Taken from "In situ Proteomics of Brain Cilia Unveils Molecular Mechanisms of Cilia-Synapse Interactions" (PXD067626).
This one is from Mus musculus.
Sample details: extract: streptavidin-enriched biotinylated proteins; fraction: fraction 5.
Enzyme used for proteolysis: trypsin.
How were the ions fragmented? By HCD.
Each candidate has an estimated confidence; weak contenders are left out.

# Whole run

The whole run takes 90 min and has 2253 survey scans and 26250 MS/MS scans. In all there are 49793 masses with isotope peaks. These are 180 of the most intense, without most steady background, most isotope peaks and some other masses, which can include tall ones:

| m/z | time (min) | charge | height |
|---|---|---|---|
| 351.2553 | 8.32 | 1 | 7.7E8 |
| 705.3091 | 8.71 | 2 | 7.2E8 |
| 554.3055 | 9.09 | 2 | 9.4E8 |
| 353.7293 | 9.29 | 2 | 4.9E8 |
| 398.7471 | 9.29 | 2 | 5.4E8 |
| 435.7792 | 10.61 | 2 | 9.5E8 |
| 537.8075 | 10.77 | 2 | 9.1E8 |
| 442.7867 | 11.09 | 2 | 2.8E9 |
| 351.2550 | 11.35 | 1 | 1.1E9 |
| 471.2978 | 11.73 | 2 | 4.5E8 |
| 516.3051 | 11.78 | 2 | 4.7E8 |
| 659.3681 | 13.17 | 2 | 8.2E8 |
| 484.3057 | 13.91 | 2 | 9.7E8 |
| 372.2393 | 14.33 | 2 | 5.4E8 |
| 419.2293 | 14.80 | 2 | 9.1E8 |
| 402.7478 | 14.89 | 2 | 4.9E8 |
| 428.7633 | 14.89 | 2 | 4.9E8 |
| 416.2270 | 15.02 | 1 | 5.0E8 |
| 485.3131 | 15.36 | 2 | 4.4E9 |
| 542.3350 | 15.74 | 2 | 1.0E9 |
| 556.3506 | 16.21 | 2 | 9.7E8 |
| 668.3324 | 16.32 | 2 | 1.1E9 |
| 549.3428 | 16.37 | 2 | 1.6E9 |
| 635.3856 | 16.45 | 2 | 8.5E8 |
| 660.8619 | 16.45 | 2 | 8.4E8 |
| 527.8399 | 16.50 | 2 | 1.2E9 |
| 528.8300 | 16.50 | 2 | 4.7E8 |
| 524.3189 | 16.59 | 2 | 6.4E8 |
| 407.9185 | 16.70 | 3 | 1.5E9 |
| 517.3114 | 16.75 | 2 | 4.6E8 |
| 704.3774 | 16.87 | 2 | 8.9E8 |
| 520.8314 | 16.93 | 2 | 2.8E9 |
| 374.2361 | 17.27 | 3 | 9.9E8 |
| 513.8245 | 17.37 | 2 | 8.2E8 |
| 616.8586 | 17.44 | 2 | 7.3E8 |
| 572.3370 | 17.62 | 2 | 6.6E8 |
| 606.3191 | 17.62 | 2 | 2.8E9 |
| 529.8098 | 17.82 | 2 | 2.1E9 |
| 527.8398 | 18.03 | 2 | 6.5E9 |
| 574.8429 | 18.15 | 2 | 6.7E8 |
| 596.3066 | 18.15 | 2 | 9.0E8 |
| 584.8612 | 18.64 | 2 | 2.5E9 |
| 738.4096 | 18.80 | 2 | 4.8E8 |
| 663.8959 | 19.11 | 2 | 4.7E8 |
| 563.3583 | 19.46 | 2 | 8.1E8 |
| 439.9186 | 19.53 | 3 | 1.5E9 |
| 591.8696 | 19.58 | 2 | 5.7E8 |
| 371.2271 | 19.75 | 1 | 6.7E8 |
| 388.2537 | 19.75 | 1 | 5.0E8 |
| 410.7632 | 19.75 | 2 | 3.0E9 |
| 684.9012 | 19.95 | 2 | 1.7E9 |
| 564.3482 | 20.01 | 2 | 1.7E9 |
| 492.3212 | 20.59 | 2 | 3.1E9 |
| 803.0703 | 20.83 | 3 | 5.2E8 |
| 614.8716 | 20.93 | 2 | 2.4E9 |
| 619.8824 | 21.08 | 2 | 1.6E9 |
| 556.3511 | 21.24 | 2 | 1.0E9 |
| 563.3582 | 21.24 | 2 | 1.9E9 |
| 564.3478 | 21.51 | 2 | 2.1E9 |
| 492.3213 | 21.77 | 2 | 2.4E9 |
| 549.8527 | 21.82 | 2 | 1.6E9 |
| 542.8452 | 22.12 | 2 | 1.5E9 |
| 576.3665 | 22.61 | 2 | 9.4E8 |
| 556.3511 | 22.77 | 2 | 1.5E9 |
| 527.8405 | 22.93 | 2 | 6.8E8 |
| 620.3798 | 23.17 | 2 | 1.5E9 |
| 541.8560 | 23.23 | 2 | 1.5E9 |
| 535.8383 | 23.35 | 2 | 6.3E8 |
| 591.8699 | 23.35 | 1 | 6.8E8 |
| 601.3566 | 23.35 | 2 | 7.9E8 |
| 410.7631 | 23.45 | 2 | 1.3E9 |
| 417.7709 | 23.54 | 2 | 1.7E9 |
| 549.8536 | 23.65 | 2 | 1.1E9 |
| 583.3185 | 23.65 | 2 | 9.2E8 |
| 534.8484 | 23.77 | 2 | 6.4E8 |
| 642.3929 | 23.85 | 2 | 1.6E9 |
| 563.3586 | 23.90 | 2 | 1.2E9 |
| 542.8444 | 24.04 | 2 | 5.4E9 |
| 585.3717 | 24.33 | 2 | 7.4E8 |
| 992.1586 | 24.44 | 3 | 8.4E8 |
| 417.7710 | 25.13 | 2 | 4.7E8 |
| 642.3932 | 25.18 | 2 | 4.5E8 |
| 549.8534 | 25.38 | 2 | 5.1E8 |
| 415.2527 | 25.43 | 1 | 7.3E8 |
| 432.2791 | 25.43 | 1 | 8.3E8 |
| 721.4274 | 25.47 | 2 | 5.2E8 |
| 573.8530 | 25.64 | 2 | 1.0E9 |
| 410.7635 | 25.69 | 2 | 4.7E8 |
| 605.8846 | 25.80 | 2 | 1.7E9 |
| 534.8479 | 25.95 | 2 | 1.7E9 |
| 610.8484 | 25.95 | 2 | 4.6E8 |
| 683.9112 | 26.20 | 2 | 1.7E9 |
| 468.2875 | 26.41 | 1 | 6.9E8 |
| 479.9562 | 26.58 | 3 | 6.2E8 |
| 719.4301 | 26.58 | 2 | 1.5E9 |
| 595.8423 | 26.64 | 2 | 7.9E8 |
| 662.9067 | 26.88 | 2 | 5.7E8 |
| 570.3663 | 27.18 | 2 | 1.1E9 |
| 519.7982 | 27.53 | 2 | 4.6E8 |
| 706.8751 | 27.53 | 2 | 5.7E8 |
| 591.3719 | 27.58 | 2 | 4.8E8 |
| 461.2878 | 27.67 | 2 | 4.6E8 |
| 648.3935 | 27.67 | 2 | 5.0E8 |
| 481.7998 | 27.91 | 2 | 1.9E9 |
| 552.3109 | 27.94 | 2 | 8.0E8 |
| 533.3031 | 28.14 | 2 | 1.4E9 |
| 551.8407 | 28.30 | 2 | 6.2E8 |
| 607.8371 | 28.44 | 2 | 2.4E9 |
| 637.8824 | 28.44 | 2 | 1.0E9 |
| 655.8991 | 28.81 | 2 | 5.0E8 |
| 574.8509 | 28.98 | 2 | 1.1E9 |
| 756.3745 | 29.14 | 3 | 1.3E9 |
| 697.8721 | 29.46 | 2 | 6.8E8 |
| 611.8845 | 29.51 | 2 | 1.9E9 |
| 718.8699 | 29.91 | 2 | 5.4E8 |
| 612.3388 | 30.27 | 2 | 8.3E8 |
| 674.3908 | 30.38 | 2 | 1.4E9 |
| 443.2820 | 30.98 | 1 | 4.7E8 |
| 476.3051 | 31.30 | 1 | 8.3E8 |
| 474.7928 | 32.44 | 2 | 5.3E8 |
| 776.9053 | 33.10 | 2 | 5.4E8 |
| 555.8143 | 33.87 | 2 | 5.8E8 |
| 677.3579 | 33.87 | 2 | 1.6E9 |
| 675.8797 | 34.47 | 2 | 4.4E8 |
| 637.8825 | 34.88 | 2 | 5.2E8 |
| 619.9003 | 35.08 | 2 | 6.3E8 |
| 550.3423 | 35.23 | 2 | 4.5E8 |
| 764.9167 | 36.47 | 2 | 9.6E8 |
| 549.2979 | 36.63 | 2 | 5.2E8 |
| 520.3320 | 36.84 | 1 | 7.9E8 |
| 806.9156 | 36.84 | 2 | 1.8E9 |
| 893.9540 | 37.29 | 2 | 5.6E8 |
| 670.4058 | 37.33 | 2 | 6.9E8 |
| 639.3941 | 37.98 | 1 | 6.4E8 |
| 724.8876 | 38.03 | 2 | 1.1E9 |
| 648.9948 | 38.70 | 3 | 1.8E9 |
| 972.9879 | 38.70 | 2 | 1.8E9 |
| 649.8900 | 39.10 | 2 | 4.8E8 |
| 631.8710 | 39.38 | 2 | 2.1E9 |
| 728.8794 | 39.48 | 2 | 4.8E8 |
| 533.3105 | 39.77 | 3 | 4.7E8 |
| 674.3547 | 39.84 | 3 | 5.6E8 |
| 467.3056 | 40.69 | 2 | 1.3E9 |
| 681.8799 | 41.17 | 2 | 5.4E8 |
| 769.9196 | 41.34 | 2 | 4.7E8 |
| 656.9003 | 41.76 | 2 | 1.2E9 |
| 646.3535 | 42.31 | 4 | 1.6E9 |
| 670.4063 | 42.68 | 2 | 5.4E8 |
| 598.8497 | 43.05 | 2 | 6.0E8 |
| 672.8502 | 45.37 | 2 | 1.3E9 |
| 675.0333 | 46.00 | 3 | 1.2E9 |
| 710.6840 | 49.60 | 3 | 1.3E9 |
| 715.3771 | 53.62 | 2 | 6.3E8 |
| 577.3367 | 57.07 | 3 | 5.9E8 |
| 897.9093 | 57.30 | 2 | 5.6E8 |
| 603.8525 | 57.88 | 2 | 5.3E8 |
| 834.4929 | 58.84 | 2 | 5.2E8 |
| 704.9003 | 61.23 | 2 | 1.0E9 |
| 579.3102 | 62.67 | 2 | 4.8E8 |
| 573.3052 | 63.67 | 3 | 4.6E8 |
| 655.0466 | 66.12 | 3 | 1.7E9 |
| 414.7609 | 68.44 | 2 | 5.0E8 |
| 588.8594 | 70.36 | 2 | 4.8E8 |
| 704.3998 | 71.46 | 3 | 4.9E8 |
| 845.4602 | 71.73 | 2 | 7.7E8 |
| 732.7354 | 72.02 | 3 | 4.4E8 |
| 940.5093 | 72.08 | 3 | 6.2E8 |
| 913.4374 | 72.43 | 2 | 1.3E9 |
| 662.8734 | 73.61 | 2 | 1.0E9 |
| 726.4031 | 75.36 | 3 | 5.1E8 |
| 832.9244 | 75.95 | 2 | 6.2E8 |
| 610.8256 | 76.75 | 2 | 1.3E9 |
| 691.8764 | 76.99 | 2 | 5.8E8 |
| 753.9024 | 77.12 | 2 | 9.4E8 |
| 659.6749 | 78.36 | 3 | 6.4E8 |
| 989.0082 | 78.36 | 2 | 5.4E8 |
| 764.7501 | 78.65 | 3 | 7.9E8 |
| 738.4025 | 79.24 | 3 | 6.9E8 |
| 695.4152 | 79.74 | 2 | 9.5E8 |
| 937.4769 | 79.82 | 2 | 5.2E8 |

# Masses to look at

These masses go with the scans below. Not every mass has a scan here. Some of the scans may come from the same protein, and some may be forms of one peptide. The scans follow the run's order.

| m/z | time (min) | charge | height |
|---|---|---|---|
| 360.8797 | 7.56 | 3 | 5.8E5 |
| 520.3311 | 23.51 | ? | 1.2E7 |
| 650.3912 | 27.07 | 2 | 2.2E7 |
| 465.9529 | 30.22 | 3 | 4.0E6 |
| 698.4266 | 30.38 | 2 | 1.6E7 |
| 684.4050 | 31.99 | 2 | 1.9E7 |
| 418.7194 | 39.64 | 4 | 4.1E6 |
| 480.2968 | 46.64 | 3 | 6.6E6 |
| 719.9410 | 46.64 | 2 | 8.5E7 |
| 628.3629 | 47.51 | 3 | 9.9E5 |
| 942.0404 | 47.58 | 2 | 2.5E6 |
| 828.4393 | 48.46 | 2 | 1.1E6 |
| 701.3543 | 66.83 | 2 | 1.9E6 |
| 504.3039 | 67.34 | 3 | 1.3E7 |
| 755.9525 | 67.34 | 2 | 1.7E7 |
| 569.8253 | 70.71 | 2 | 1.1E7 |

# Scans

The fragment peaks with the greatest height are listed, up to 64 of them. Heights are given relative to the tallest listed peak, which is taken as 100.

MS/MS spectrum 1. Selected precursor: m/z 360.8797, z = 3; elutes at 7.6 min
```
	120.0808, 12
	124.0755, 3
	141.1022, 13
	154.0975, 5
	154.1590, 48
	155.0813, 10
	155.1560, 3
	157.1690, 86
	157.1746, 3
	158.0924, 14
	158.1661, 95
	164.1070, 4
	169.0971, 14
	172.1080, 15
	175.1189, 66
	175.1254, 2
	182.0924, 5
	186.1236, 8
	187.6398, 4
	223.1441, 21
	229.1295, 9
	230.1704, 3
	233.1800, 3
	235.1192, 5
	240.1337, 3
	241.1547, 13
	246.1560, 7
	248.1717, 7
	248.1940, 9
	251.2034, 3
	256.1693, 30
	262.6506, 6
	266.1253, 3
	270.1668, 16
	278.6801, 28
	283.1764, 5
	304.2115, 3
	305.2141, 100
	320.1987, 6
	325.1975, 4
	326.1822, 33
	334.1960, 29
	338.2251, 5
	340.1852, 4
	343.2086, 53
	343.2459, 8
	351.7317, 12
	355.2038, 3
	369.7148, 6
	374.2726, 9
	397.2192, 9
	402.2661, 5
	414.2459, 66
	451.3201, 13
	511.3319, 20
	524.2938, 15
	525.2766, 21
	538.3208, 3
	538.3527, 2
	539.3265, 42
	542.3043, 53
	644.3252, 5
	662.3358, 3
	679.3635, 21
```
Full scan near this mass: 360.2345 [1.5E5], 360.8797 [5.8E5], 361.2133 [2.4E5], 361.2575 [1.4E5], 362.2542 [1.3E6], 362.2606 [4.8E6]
Proposed peptide: (+304.21)-PHQAPAR
Certainty: 99%
Source protein: Eukaryotic translation initiation factor 3 subunit H (Eif3h, Q91WK2)
Identified fragments: 305.2141: tag ion; 414.2459: y_4; 175.1189: y_1; 343.2086: y_3; 542.3043: y_5; 539.3265: b_2; 326.1822: y_3-NH3; 334.1960: b_3++; 525.2766: y_5-NH3; 679.3635: y_6; 511.3319: a_2; 270.1668: b_2++; 172.1080: y_3++; 169.0971: internal AP; 158.0924: y_1-NH3; 141.1022: internal AP-CO; 397.2192: y_4-NH3; 229.1295: y_2-NH3; 374.2726: a_1; 246.1560: y_2; 369.7148: b_4++; 402.2661: b_1; 325.1975: y_3-H2O; 340.1852: y_6++; 662.3358: y_6-NH3; 355.2038: prec-NH3+++; 266.1253: internal HQ; 240.1337: internal APA

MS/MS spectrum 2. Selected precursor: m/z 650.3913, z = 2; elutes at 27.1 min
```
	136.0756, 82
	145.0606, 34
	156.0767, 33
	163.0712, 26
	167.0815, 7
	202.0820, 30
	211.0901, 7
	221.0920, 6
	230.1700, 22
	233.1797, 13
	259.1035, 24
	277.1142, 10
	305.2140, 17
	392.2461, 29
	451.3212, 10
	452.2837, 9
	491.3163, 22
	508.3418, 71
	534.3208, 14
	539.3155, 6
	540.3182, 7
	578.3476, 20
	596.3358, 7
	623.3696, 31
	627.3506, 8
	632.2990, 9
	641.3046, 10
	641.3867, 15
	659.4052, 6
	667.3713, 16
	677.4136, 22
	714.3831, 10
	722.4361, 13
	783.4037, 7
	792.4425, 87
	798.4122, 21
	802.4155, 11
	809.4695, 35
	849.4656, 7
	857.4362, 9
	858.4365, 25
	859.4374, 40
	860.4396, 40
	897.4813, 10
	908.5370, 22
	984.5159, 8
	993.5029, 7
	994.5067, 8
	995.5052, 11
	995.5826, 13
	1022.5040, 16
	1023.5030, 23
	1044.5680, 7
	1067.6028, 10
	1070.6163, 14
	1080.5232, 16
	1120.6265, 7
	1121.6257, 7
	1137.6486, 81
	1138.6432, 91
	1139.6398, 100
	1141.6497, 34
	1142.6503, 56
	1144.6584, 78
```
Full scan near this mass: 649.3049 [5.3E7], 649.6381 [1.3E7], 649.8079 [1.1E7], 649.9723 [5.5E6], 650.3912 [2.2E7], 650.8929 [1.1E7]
Proposed peptide: (+304.21)-SVSVDGK(+304.21)
Certainty: 99%
Source protein: AP-3 complex subunit delta-1 (Ap3d1, O54774)
Identified fragments: 792.4425: b_5; 508.3418: y_2; 809.4695: y_5; 623.3696: y_3; 392.2461: b_1; 491.3163: b_2; 677.4136: b_4; 908.5370: y_6; 578.3476: b_3; 305.2140: tag ion; 641.3867: prec-H2O++; 722.4361: y_4; 451.3212: y_1; 849.4656: b_6; 659.4052: b_4-H2O

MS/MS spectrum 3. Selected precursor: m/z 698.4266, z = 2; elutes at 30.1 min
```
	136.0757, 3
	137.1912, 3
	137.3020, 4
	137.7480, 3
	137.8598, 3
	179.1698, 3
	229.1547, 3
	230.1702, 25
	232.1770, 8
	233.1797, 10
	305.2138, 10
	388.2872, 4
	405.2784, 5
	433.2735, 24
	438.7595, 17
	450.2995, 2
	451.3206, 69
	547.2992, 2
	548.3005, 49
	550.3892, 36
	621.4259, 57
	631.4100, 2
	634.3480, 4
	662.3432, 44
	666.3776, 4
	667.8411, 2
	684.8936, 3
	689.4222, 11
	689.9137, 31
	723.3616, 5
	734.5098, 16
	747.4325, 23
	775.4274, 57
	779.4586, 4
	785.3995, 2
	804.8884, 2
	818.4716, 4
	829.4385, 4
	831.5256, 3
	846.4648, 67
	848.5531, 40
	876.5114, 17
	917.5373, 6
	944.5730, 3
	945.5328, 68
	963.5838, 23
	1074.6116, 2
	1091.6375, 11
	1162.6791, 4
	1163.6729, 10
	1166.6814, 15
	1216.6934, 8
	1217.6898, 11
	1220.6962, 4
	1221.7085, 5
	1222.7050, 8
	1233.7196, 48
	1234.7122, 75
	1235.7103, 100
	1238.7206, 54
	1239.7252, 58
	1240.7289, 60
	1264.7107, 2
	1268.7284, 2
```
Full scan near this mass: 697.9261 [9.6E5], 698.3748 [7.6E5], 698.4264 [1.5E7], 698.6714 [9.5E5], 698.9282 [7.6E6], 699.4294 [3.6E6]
Proposed peptide: (+304.21)-QDNIAVK(+304.21)
Certainty: 99%
Source protein: AP-3 complex subunit delta-1 (Ap3d1, O54774)
Identified fragments: 451.3206: y_1; 945.5328: b_6; 846.4648: b_5; 775.4274: b_4; 621.4259: y_3; 548.3005: b_2; 662.3432: b_3; 848.5531: y_5; 550.3892: y_2; 689.9137: prec-NH3++; 433.2735: b_1; 963.5838: y_6; 747.4325: a_4; 734.5098: y_4; 689.4222: prec-H2O++; 305.2138: tag ion; 917.5373: a_6; 405.2784: a_1; 634.3480: a_3; 818.4716: a_5; 829.4385: b_5-NH3; 831.5256: y_5-NH3

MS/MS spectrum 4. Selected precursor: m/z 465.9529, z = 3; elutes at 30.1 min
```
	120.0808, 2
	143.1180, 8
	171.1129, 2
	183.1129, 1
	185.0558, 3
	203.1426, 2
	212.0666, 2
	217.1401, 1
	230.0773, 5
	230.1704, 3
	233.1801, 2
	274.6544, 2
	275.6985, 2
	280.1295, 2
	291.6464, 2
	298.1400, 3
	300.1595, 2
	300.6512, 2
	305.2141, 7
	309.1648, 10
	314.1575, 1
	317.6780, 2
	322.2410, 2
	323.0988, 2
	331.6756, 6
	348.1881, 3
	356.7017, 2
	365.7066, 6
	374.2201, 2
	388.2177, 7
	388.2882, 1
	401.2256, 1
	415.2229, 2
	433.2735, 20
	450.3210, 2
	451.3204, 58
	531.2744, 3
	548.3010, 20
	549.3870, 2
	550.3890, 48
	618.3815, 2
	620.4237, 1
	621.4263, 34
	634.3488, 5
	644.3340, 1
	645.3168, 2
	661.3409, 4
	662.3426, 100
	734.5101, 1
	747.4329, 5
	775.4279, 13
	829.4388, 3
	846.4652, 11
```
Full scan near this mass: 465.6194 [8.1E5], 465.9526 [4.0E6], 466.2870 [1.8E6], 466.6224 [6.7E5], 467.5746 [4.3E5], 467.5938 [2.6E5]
The same neutral mass as scan 3, in a different charge state and at about the same time. The peaks in common include that scan's b_2, b_3, b_4, b_5, y_1, y_2, y_3 and y_4.
Proposed peptide: (+304.21)-QDNIAVK(+304.21)
Certainty: 99%
Source protein: AP-3 complex subunit delta-1 (Ap3d1, O54774)
Identified fragments: 662.3426: b_3; 451.3204: y_1; 550.3890: y_2; 621.4263: y_3; 433.2735: b_1; 548.3010: b_2; 775.4279: b_4; 846.4652: b_5; 143.1180: internal AV-CO; 305.2141: tag ion; 230.0773: internal DN; 634.3488: a_3; 747.4329: a_4; 829.4388: b_5-NH3; 531.2744: b_2-NH3; 275.6985: y_2++; 645.3168: b_3-NH3; 171.1129: internal AV; 644.3340: b_3-H2O; 734.5101: y_4

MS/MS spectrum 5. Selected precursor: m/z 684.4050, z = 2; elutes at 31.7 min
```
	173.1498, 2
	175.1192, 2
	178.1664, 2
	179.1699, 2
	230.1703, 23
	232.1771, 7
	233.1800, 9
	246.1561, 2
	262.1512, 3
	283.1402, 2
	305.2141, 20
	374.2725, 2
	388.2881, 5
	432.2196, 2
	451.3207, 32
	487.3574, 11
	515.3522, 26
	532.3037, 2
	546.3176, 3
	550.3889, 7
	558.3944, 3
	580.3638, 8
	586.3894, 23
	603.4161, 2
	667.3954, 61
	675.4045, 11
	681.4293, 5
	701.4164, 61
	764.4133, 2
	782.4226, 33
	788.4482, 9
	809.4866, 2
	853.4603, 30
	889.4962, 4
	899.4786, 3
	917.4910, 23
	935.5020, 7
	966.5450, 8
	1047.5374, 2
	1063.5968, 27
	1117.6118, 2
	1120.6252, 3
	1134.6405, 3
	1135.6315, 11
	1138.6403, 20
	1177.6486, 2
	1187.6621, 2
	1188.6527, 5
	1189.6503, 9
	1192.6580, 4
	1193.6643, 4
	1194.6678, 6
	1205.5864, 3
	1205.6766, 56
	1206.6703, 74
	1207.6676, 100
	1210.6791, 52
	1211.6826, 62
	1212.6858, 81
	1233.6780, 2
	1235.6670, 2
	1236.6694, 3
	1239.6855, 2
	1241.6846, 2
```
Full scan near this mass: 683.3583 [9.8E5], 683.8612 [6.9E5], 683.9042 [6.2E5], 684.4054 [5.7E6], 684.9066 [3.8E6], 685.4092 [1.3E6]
Proposed peptide: (+304.21)-PLADSEK(+304.21)
Certainty: 99%
Source protein: AP-3 complex subunit delta-1 (Ap3d1, O54774)
Identified fragments: 701.4164: b_4; 667.3954: y_3; 782.4226: y_4; 451.3207: y_1; 853.4603: y_5; 515.3522: b_2; 917.4910: b_6; 586.3894: b_3; 305.2141: tag ion; 487.3574: a_2; 675.4045: prec-H2O++; 788.4482: b_5; 580.3638: y_2; 966.5450: y_6; 889.4962: a_6; 899.4786: b_6-H2O; 558.3944: a_3; 764.4133: y_4-H2O; 374.2725: a_1

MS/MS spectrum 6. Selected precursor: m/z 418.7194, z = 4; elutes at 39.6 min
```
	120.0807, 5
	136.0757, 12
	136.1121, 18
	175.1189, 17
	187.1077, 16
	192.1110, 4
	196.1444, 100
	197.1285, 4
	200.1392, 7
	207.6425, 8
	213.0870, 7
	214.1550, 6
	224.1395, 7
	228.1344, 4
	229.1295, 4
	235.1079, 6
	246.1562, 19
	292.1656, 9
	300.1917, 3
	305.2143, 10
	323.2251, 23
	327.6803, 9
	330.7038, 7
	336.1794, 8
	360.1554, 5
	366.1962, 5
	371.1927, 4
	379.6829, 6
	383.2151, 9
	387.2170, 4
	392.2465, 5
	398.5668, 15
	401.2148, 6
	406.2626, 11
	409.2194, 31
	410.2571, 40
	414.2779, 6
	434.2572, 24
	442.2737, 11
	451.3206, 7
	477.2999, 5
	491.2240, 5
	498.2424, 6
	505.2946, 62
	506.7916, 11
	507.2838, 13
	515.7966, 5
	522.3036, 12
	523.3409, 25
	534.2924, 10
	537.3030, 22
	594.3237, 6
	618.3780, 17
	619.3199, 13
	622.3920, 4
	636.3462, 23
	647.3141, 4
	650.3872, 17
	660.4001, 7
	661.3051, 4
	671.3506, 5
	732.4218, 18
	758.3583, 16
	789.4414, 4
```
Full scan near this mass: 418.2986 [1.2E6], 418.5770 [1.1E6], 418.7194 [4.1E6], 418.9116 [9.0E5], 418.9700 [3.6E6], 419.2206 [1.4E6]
Proposed peptide: (+304.21)-HPDFLPYDHAR
Certainty: 99%
Source protein: Receptor-type tyrosine-protein phosphatase-like N (Ptprn, Q60673)
Identified fragments: 636.3462: b_3-H2O; 246.1562: y_2; 175.1189: y_1; 758.3583: y_6; 136.0757: imm(Y); 442.2737: b_1; 305.2143: tag ion; 383.2151: y_3; 327.6803: b_3++; 414.2779: a_1; 401.2148: b_4++; 498.2424: y_4; 379.6829: y_6++; 120.0807: imm(F); 661.3051: y_5; 229.1295: y_2-NH3; 192.1110: y_3++

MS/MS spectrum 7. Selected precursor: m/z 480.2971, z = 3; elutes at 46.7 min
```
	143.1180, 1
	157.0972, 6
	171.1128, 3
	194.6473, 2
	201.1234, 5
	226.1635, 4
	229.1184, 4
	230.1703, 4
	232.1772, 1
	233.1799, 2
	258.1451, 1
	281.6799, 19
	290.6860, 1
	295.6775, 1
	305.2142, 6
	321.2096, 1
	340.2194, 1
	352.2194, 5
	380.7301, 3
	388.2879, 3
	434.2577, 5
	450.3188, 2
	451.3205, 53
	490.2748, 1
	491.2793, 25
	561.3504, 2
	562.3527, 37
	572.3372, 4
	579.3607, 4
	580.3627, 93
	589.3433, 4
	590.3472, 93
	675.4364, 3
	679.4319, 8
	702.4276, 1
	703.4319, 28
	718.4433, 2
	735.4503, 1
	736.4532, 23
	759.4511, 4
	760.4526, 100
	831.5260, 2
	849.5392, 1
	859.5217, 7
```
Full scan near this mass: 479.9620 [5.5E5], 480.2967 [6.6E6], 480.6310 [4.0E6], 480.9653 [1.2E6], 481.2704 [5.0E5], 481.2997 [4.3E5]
Proposed peptide: (+304.21)-EGVLGVEK(+304.21)
Certainty: 99%
Source protein: AP-3 complex subunit delta-1 (Ap3d1, O54774)
Identified fragments: 760.4526: b_5; 580.3627: y_2; 590.3472: b_3; 451.3205: y_1; 562.3527: a_3; 703.4319: b_4; 491.2793: b_2; 736.4532: y_4; 281.6799: y_2-H2O++; 679.4319: y_3; 859.5217: b_6; 157.0972: internal GV; 305.2142: tag ion; 434.2577: b_1; 201.1234: internal VE-CO; 226.1635: y_1++; 572.3372: b_3-H2O; 229.1184: internal VE; 171.1128: internal LG; 675.4364: a_4; 831.5260: y_5-H2O; 718.4433: y_4-H2O; 849.5392: y_5; 340.2194: y_3++; 290.6860: y_2++; 143.1180: internal LG-CO

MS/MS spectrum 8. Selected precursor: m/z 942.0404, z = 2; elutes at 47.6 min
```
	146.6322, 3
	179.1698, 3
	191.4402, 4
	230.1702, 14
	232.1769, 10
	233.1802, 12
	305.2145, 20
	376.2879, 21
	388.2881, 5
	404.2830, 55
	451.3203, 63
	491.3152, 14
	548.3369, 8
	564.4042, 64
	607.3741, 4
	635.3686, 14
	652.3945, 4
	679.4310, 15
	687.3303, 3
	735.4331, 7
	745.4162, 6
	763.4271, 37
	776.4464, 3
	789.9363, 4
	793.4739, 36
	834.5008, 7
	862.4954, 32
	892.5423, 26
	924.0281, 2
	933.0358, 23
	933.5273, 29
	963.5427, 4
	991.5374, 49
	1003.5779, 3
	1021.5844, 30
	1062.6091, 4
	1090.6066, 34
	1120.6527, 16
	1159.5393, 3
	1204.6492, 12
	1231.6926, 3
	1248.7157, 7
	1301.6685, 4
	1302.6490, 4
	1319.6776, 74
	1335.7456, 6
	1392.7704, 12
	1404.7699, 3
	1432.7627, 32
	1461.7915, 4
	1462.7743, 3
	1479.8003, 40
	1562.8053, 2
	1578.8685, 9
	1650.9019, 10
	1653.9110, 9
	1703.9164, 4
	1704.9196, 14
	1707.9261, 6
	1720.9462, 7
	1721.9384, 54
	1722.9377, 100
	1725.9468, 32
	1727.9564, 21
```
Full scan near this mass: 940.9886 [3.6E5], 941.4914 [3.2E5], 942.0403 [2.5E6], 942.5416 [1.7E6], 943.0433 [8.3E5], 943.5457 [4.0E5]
Proposed peptide: (+304.21)-VSGSQVEVNDIK(+304.21)
Certainty: 99%
Source protein: SLIT-ROBO Rho GTPase-activating protein 1 (Srgap1, Q91Z69) (or a close relative)
Identified fragments: 1319.6776: b_10; 564.4042: y_2; 451.3203: y_1; 404.2830: b_1; 991.5374: b_7; 1479.8003: y_11; 763.4271: b_5; 793.4739: y_4; 1090.6066: b_8; 862.4954: b_6; 1432.7627: b_11; 1021.5844: y_6; 933.5273: prec-NH3++; 892.5423: y_5; 933.0358: prec-H2O++; 376.2879: a_1; 305.2145: tag ion; 1120.6527: y_7; 679.4310: y_3; 491.3152: b_2; 635.3686: b_4; 1204.6492: b_9; 1392.7704: y_10; 548.3369: b_3; 834.5008: a_6; 735.4331: a_5; 1248.7157: y_8; 1335.7456: y_9; 745.4162: b_5-H2O; 963.5427: a_7; 607.3741: a_4; 1302.6490: b_10-NH3; 1301.6685: b_10-H2O; 1062.6091: a_8; 1461.7915: y_11-H2O; 1404.7699: a_11; 776.4464: y_4-NH3; 1231.6926: y_8-NH3; 1462.7743: y_11-NH3; 1003.5779: y_6-H2O

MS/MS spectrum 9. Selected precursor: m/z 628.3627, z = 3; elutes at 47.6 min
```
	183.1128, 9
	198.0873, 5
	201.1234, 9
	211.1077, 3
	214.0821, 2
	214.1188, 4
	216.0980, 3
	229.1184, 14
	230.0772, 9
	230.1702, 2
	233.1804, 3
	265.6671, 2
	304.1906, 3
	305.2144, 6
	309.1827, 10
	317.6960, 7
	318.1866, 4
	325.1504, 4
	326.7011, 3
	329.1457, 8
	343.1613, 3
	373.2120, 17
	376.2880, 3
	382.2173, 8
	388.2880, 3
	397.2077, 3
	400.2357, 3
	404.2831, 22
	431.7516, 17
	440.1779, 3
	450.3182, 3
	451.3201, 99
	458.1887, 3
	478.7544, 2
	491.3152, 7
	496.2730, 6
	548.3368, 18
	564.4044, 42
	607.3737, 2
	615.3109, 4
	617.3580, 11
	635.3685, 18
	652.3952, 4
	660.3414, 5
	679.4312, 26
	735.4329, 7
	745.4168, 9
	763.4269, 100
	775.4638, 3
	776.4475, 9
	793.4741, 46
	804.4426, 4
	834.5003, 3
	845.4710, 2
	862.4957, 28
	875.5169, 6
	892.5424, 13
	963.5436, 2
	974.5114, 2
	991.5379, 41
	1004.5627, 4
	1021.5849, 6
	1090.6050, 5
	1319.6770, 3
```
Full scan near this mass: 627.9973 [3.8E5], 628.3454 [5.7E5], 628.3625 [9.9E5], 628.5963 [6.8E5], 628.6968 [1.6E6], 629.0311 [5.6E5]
Same neutral mass as scan 8, in a different charge state and at about the same time. Shared peaks include that scan's b_8, b_10, y_1, y_2, y_3, y_4, y_5 and y_6.
Proposed peptide: (+304.21)-VSGSQVEVNDIK(+304.21)
Certainty: 99%
Source protein: SLIT-ROBO Rho GTPase-activating protein 1 (Srgap1, Q91Z69) (or a close relative)
Identified fragments: 763.4269: b_5; 451.3201: y_1; 793.4741: y_4; 564.4044: y_2; 991.5379: b_7; 862.4957: b_6; 679.4312: y_3; 404.2831: b_1; 635.3685: b_4; 548.3368: b_3; 229.1184: internal VE; 892.5424: y_5; 617.3580: b_4-H2O; 230.0772: internal ND; 201.1234: internal VE-CO; 745.4168: b_5-H2O; 776.4475: y_4-NH3; 329.1457: internal VND; 491.3152: b_2; 735.4329: a_5; 1021.5849: y_6; 875.5169: y_5-NH3; 305.2144: tag ion; 198.0873: internal SQ-H2O; 1090.6050: b_8; 1004.5627: y_6-NH3; 325.1504: internal EVN-H2O; 214.1188: internal VN; 1319.6770: b_10; 834.5003: a_6; 343.1613: internal EVN; 211.1077: internal VE-H2O; 775.4638: y_4-H2O; 216.0980: internal SQ; 376.2880: a_1; 458.1887: internal EVND; 607.3737: a_4; 963.5436: a_7; 974.5114: b_7-NH3; 845.4710: b_6-NH3

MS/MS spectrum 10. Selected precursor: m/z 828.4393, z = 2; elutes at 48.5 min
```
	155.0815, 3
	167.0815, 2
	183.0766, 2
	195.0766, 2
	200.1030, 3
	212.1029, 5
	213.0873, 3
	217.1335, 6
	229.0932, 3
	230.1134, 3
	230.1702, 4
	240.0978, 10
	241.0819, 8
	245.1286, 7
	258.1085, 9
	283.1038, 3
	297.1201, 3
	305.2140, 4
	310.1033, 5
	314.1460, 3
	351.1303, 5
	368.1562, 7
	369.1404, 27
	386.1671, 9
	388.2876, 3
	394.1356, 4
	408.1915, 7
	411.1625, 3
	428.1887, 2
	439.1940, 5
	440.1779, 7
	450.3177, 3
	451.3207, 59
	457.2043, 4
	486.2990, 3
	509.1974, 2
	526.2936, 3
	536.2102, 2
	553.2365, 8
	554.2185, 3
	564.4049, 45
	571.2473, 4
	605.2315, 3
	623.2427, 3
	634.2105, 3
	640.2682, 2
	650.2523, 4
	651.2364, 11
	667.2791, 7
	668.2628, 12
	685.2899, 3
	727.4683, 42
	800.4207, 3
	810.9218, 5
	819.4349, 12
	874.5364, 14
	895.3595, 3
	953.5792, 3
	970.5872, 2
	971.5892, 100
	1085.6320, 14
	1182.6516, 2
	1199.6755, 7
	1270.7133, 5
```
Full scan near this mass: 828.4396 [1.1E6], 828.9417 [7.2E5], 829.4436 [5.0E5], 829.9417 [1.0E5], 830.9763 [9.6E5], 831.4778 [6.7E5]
Proposed peptide: QEQANNPFYIK(+304.21)
Certainty: 99%
Source protein: AP-3 complex subunit delta-1 (Ap3d1, O54774)
Identified fragments: 971.5892: y_5; 451.3207: y_1; 564.4049: y_2; 727.4683: y_3; 369.1404: b_3-NH3; 874.5364: y_4; 1085.6320: y_6; 819.4349: prec-H2O++; 668.2628: b_6-NH3; 240.0978: b_2-H2O; 386.1671: b_3; 258.1085: b_2; 553.2365: b_5-H2O; 241.0819: b_2-NH3; 245.1286: internal PF; 667.2791: b_6-H2O; 1199.6755: y_7; 368.1562: b_3-H2O; 440.1779: b_4-NH3; 408.1915: internal PFY; 217.1335: internal PF-CO; 1270.7133: y_8; 212.1029: internal NP; 439.1940: b_4-H2O; 305.2140: tag ion; 571.2473: b_5; 457.2043: b_4; 230.1134: a_2; 685.2899: b_6; 200.1030: internal QA; 314.1460: internal QAN; 554.2185: b_5-NH3; 486.2990: y_5++; 229.0932: internal NN; 428.1887: internal QANN; 1182.6516: y_7-NH3

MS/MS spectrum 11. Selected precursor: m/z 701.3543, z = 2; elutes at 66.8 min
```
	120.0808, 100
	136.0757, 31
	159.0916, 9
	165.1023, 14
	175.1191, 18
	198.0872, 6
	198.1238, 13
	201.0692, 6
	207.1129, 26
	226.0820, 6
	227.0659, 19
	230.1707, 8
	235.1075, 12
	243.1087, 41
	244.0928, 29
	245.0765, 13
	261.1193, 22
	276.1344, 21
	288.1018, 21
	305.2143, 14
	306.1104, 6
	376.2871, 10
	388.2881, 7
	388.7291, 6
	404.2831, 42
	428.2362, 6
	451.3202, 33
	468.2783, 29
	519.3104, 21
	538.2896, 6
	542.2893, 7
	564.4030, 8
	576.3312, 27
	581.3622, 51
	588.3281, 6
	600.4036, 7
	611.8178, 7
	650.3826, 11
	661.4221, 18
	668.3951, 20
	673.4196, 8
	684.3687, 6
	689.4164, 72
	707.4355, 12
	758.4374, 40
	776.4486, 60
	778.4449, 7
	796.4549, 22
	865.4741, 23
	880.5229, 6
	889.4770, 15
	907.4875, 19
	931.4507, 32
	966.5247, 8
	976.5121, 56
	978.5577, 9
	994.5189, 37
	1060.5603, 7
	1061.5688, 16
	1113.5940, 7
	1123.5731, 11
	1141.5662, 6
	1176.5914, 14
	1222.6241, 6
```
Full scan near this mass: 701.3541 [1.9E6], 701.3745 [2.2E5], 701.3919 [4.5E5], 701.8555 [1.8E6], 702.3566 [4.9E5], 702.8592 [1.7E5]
Proposed peptide: (+304.21)-VDGISMSFQN
Certainty: 99%
Source protein: AP-3 complex subunit delta-1 (Ap3d1, O54774)
Identified fragments: 120.0808: imm(F); 689.4164: b_4; 776.4486: b_5; 976.5121: b_7-H2O; 404.2831: b_1; 243.1087: y_2-H2O; 758.4374: b_5-H2O; 994.5189: b_7; 244.0928: y_2-NH3; 576.3312: b_3; 207.1129: internal SF-CO; 261.1193: y_2; 288.1018: internal SMS-H2O; 519.3104: b_2; 276.1344: internal FQ; 907.4875: b_6; 661.4221: a_4; 889.4770: b_6-H2O; 305.2143: tag ion; 235.1075: internal SF; 1123.5731: b_8-H2O; 376.2871: a_1; 966.5247: a_7; 306.1104: internal SMS

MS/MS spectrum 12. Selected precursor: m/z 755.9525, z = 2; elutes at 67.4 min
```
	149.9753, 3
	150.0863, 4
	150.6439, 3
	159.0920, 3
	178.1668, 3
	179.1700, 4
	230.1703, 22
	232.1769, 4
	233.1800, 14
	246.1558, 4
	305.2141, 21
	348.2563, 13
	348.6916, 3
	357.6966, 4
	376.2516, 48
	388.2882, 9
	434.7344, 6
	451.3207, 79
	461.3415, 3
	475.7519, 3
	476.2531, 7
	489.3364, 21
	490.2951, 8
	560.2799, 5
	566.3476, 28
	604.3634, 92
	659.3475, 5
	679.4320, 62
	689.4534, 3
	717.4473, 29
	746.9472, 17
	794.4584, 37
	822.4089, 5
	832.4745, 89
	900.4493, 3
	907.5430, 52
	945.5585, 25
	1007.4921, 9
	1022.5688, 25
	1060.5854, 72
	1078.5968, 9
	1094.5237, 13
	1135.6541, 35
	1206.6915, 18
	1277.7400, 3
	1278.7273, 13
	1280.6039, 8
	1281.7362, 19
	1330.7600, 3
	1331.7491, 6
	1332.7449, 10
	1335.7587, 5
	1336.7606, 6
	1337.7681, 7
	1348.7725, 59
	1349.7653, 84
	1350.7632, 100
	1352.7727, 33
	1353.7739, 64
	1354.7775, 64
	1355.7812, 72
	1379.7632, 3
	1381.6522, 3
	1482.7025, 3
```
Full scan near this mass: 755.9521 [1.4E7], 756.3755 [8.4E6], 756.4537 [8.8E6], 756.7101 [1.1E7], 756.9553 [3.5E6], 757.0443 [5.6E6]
Proposed peptide: (+304.21)-ALDIDLDK(+304.21)
Certainty: 99%
Source protein: AP-3 complex subunit delta-1 (Ap3d1, O54774)
Identified fragments: 604.3634: b_3; 832.4745: b_5; 451.3207: y_1; 1060.5854: b_7; 679.4320: y_3; 907.5430: y_5; 376.2516: b_1; 794.4584: y_4; 1135.6541: y_7; 717.4473: b_4; 566.3476: y_2; 1022.5688: y_6; 945.5585: b_6; 305.2141: tag ion; 489.3364: b_2; 746.9472: prec-H2O++; 348.2563: a_1; 461.3415: a_2; 689.4534: a_4

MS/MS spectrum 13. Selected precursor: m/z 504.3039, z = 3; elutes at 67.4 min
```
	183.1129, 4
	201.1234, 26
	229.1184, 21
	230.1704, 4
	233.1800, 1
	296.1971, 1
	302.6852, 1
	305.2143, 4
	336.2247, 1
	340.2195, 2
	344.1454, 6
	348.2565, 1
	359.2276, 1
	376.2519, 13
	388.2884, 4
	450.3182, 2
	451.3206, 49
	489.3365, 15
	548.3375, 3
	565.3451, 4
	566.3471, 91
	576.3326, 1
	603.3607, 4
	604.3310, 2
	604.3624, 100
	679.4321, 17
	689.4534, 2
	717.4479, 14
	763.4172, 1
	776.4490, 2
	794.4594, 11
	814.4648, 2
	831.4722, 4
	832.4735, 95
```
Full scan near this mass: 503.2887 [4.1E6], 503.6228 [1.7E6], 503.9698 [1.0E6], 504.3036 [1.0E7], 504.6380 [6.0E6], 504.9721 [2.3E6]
Same neutral mass as scan 12, at another charge and at about the same time. The peaks in common include scan 12's b_2, b_3, b_4, b_5, y_1, y_2, y_3 and y_4.
Proposed peptide: (+304.21)-ALDIDLDK(+304.21)
Certainty: 99%
Source protein: AP-3 complex subunit delta-1 (Ap3d1, O54774)
Identified fragments: 604.3624: b_3; 832.4735: b_5; 566.3471: y_2; 451.3206: y_1; 201.1234: internal LD-CO; 229.1184: internal LD; 679.4321: y_3; 489.3365: b_2; 717.4479: b_4; 376.2519: b_1; 794.4594: y_4; 344.1454: internal DID; 305.2143: tag ion; 548.3375: y_2-H2O; 776.4490: y_4-H2O; 340.2195: y_3++; 814.4648: b_5-H2O; 689.4534: a_4; 348.2565: a_1

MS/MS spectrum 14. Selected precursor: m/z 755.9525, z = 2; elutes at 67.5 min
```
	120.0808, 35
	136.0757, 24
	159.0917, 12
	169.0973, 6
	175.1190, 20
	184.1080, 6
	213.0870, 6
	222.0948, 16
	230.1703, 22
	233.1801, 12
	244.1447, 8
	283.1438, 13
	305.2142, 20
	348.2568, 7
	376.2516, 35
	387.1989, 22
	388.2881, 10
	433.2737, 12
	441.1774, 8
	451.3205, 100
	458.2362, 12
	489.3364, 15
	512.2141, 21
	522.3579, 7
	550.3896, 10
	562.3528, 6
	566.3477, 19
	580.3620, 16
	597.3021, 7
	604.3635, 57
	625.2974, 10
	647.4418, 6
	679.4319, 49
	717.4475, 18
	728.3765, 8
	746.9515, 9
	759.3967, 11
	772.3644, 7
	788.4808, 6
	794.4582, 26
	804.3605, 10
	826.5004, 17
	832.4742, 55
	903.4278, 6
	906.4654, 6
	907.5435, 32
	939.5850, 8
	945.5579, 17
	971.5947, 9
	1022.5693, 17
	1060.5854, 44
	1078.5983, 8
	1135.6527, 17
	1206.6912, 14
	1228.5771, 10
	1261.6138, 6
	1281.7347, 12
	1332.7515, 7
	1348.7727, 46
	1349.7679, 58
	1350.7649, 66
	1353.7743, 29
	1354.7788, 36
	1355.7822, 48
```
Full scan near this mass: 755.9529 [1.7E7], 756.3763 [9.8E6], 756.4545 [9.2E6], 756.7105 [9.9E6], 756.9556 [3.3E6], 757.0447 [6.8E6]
Same precursor as scan 12 and at about the same time. Shared peaks include scan 12's b_7, y_1, y_2, y_3, y_4, y_5, y_6 and y_7.
Proposed peptide: (+304.21)-ALDIDLDK(+304.21)
Certainty: 99%
Source protein: AP-3 complex subunit delta-1 (Ap3d1, O54774)
Identified fragments: 451.3205: y_1; 604.3635: b_3; 832.4742: b_5; 679.4319: y_3; 1060.5854: b_7; 376.2516: b_1; 907.5435: y_5; 794.4582: y_4; 305.2142: tag ion; 566.3477: y_2; 717.4475: b_4; 945.5579: b_6; 1135.6527: y_7; 1022.5693: y_6; 489.3364: b_2; 746.9515: prec-H2O++; 348.2568: a_1

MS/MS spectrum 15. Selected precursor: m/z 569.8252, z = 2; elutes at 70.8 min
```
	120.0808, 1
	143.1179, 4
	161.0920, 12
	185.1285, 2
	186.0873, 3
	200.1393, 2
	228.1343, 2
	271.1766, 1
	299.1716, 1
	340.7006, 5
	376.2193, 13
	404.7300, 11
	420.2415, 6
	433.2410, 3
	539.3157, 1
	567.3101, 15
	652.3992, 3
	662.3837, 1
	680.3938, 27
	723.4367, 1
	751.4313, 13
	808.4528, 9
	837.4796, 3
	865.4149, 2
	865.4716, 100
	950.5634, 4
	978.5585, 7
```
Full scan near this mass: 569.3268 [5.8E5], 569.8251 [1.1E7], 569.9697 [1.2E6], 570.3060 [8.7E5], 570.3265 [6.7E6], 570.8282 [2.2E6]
Proposed peptide: (+304.21)-DFLAGGIAA
Certainty: 99%
Source protein: ADP/ATP translocase 1 (Slc25a4, P48962)
Identified fragments: 865.4716: b_6; 680.3938: b_3; 567.3101: b_2; 751.4313: b_4; 161.0920: y_2; 808.4528: b_5; 978.5585: b_7; 420.2415: b_1; 950.5634: a_7; 837.4796: a_6; 652.3992: a_3; 186.0873: internal AGG; 228.1343: internal GGI; 185.1285: internal LA; 662.3837: b_3-H2O; 539.3157: a_2; 120.0808: imm(F); 299.1716: internal LAGG; 723.4367: a_4

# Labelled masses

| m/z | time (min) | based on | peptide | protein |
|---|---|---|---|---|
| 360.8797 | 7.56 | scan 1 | (+304.21)-PHQAPAR | Eif3h |
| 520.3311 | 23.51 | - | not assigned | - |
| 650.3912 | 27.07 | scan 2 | (+304.21)-SVSVDGK(+304.21) | Ap3d1 |
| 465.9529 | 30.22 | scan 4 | (+304.21)-QDNIAVK(+304.21) | Ap3d1 |
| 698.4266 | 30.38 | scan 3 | (+304.21)-QDNIAVK(+304.21) | Ap3d1 |
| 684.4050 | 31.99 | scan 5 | (+304.21)-PLADSEK(+304.21) | Ap3d1 |
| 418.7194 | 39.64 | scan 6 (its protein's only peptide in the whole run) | (+304.21)-HPDFLPYDHAR | Ptprn (rests on one peptide) |
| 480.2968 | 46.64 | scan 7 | (+304.21)-EGVLGVEK(+304.21) | Ap3d1 |
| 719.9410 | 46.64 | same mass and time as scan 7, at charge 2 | (+304.21)-EGVLGVEK(+304.21) | Ap3d1 |
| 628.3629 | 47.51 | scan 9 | (+304.21)-VSGSQVEVNDIK(+304.21) | Srgap1 (or a close relative) |
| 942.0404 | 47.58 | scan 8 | (+304.21)-VSGSQVEVNDIK(+304.21) | Srgap1 (or a close relative) |
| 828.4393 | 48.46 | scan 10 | QEQANNPFYIK(+304.21) | Ap3d1 |
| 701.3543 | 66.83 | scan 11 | (+304.21)-VDGISMSFQN | Ap3d1 |
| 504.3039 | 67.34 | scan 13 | (+304.21)-ALDIDLDK(+304.21) | Ap3d1 |
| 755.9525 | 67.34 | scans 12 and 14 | (+304.21)-ALDIDLDK(+304.21) | Ap3d1 |
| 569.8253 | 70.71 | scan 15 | (+304.21)-DFLAGGIAA | Slc25a4 |

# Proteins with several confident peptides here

- Scans 2, 3, 4, 5, 7, 10, 11, 12, 13 and 14: 7 peptides of AP-3 complex subunit delta-1 (Ap3d1, O54774). These scans cover residues 49-55, 674-684, 797-811, 829-836, 1120-1129 and 1172-1178 of its 1199 residues.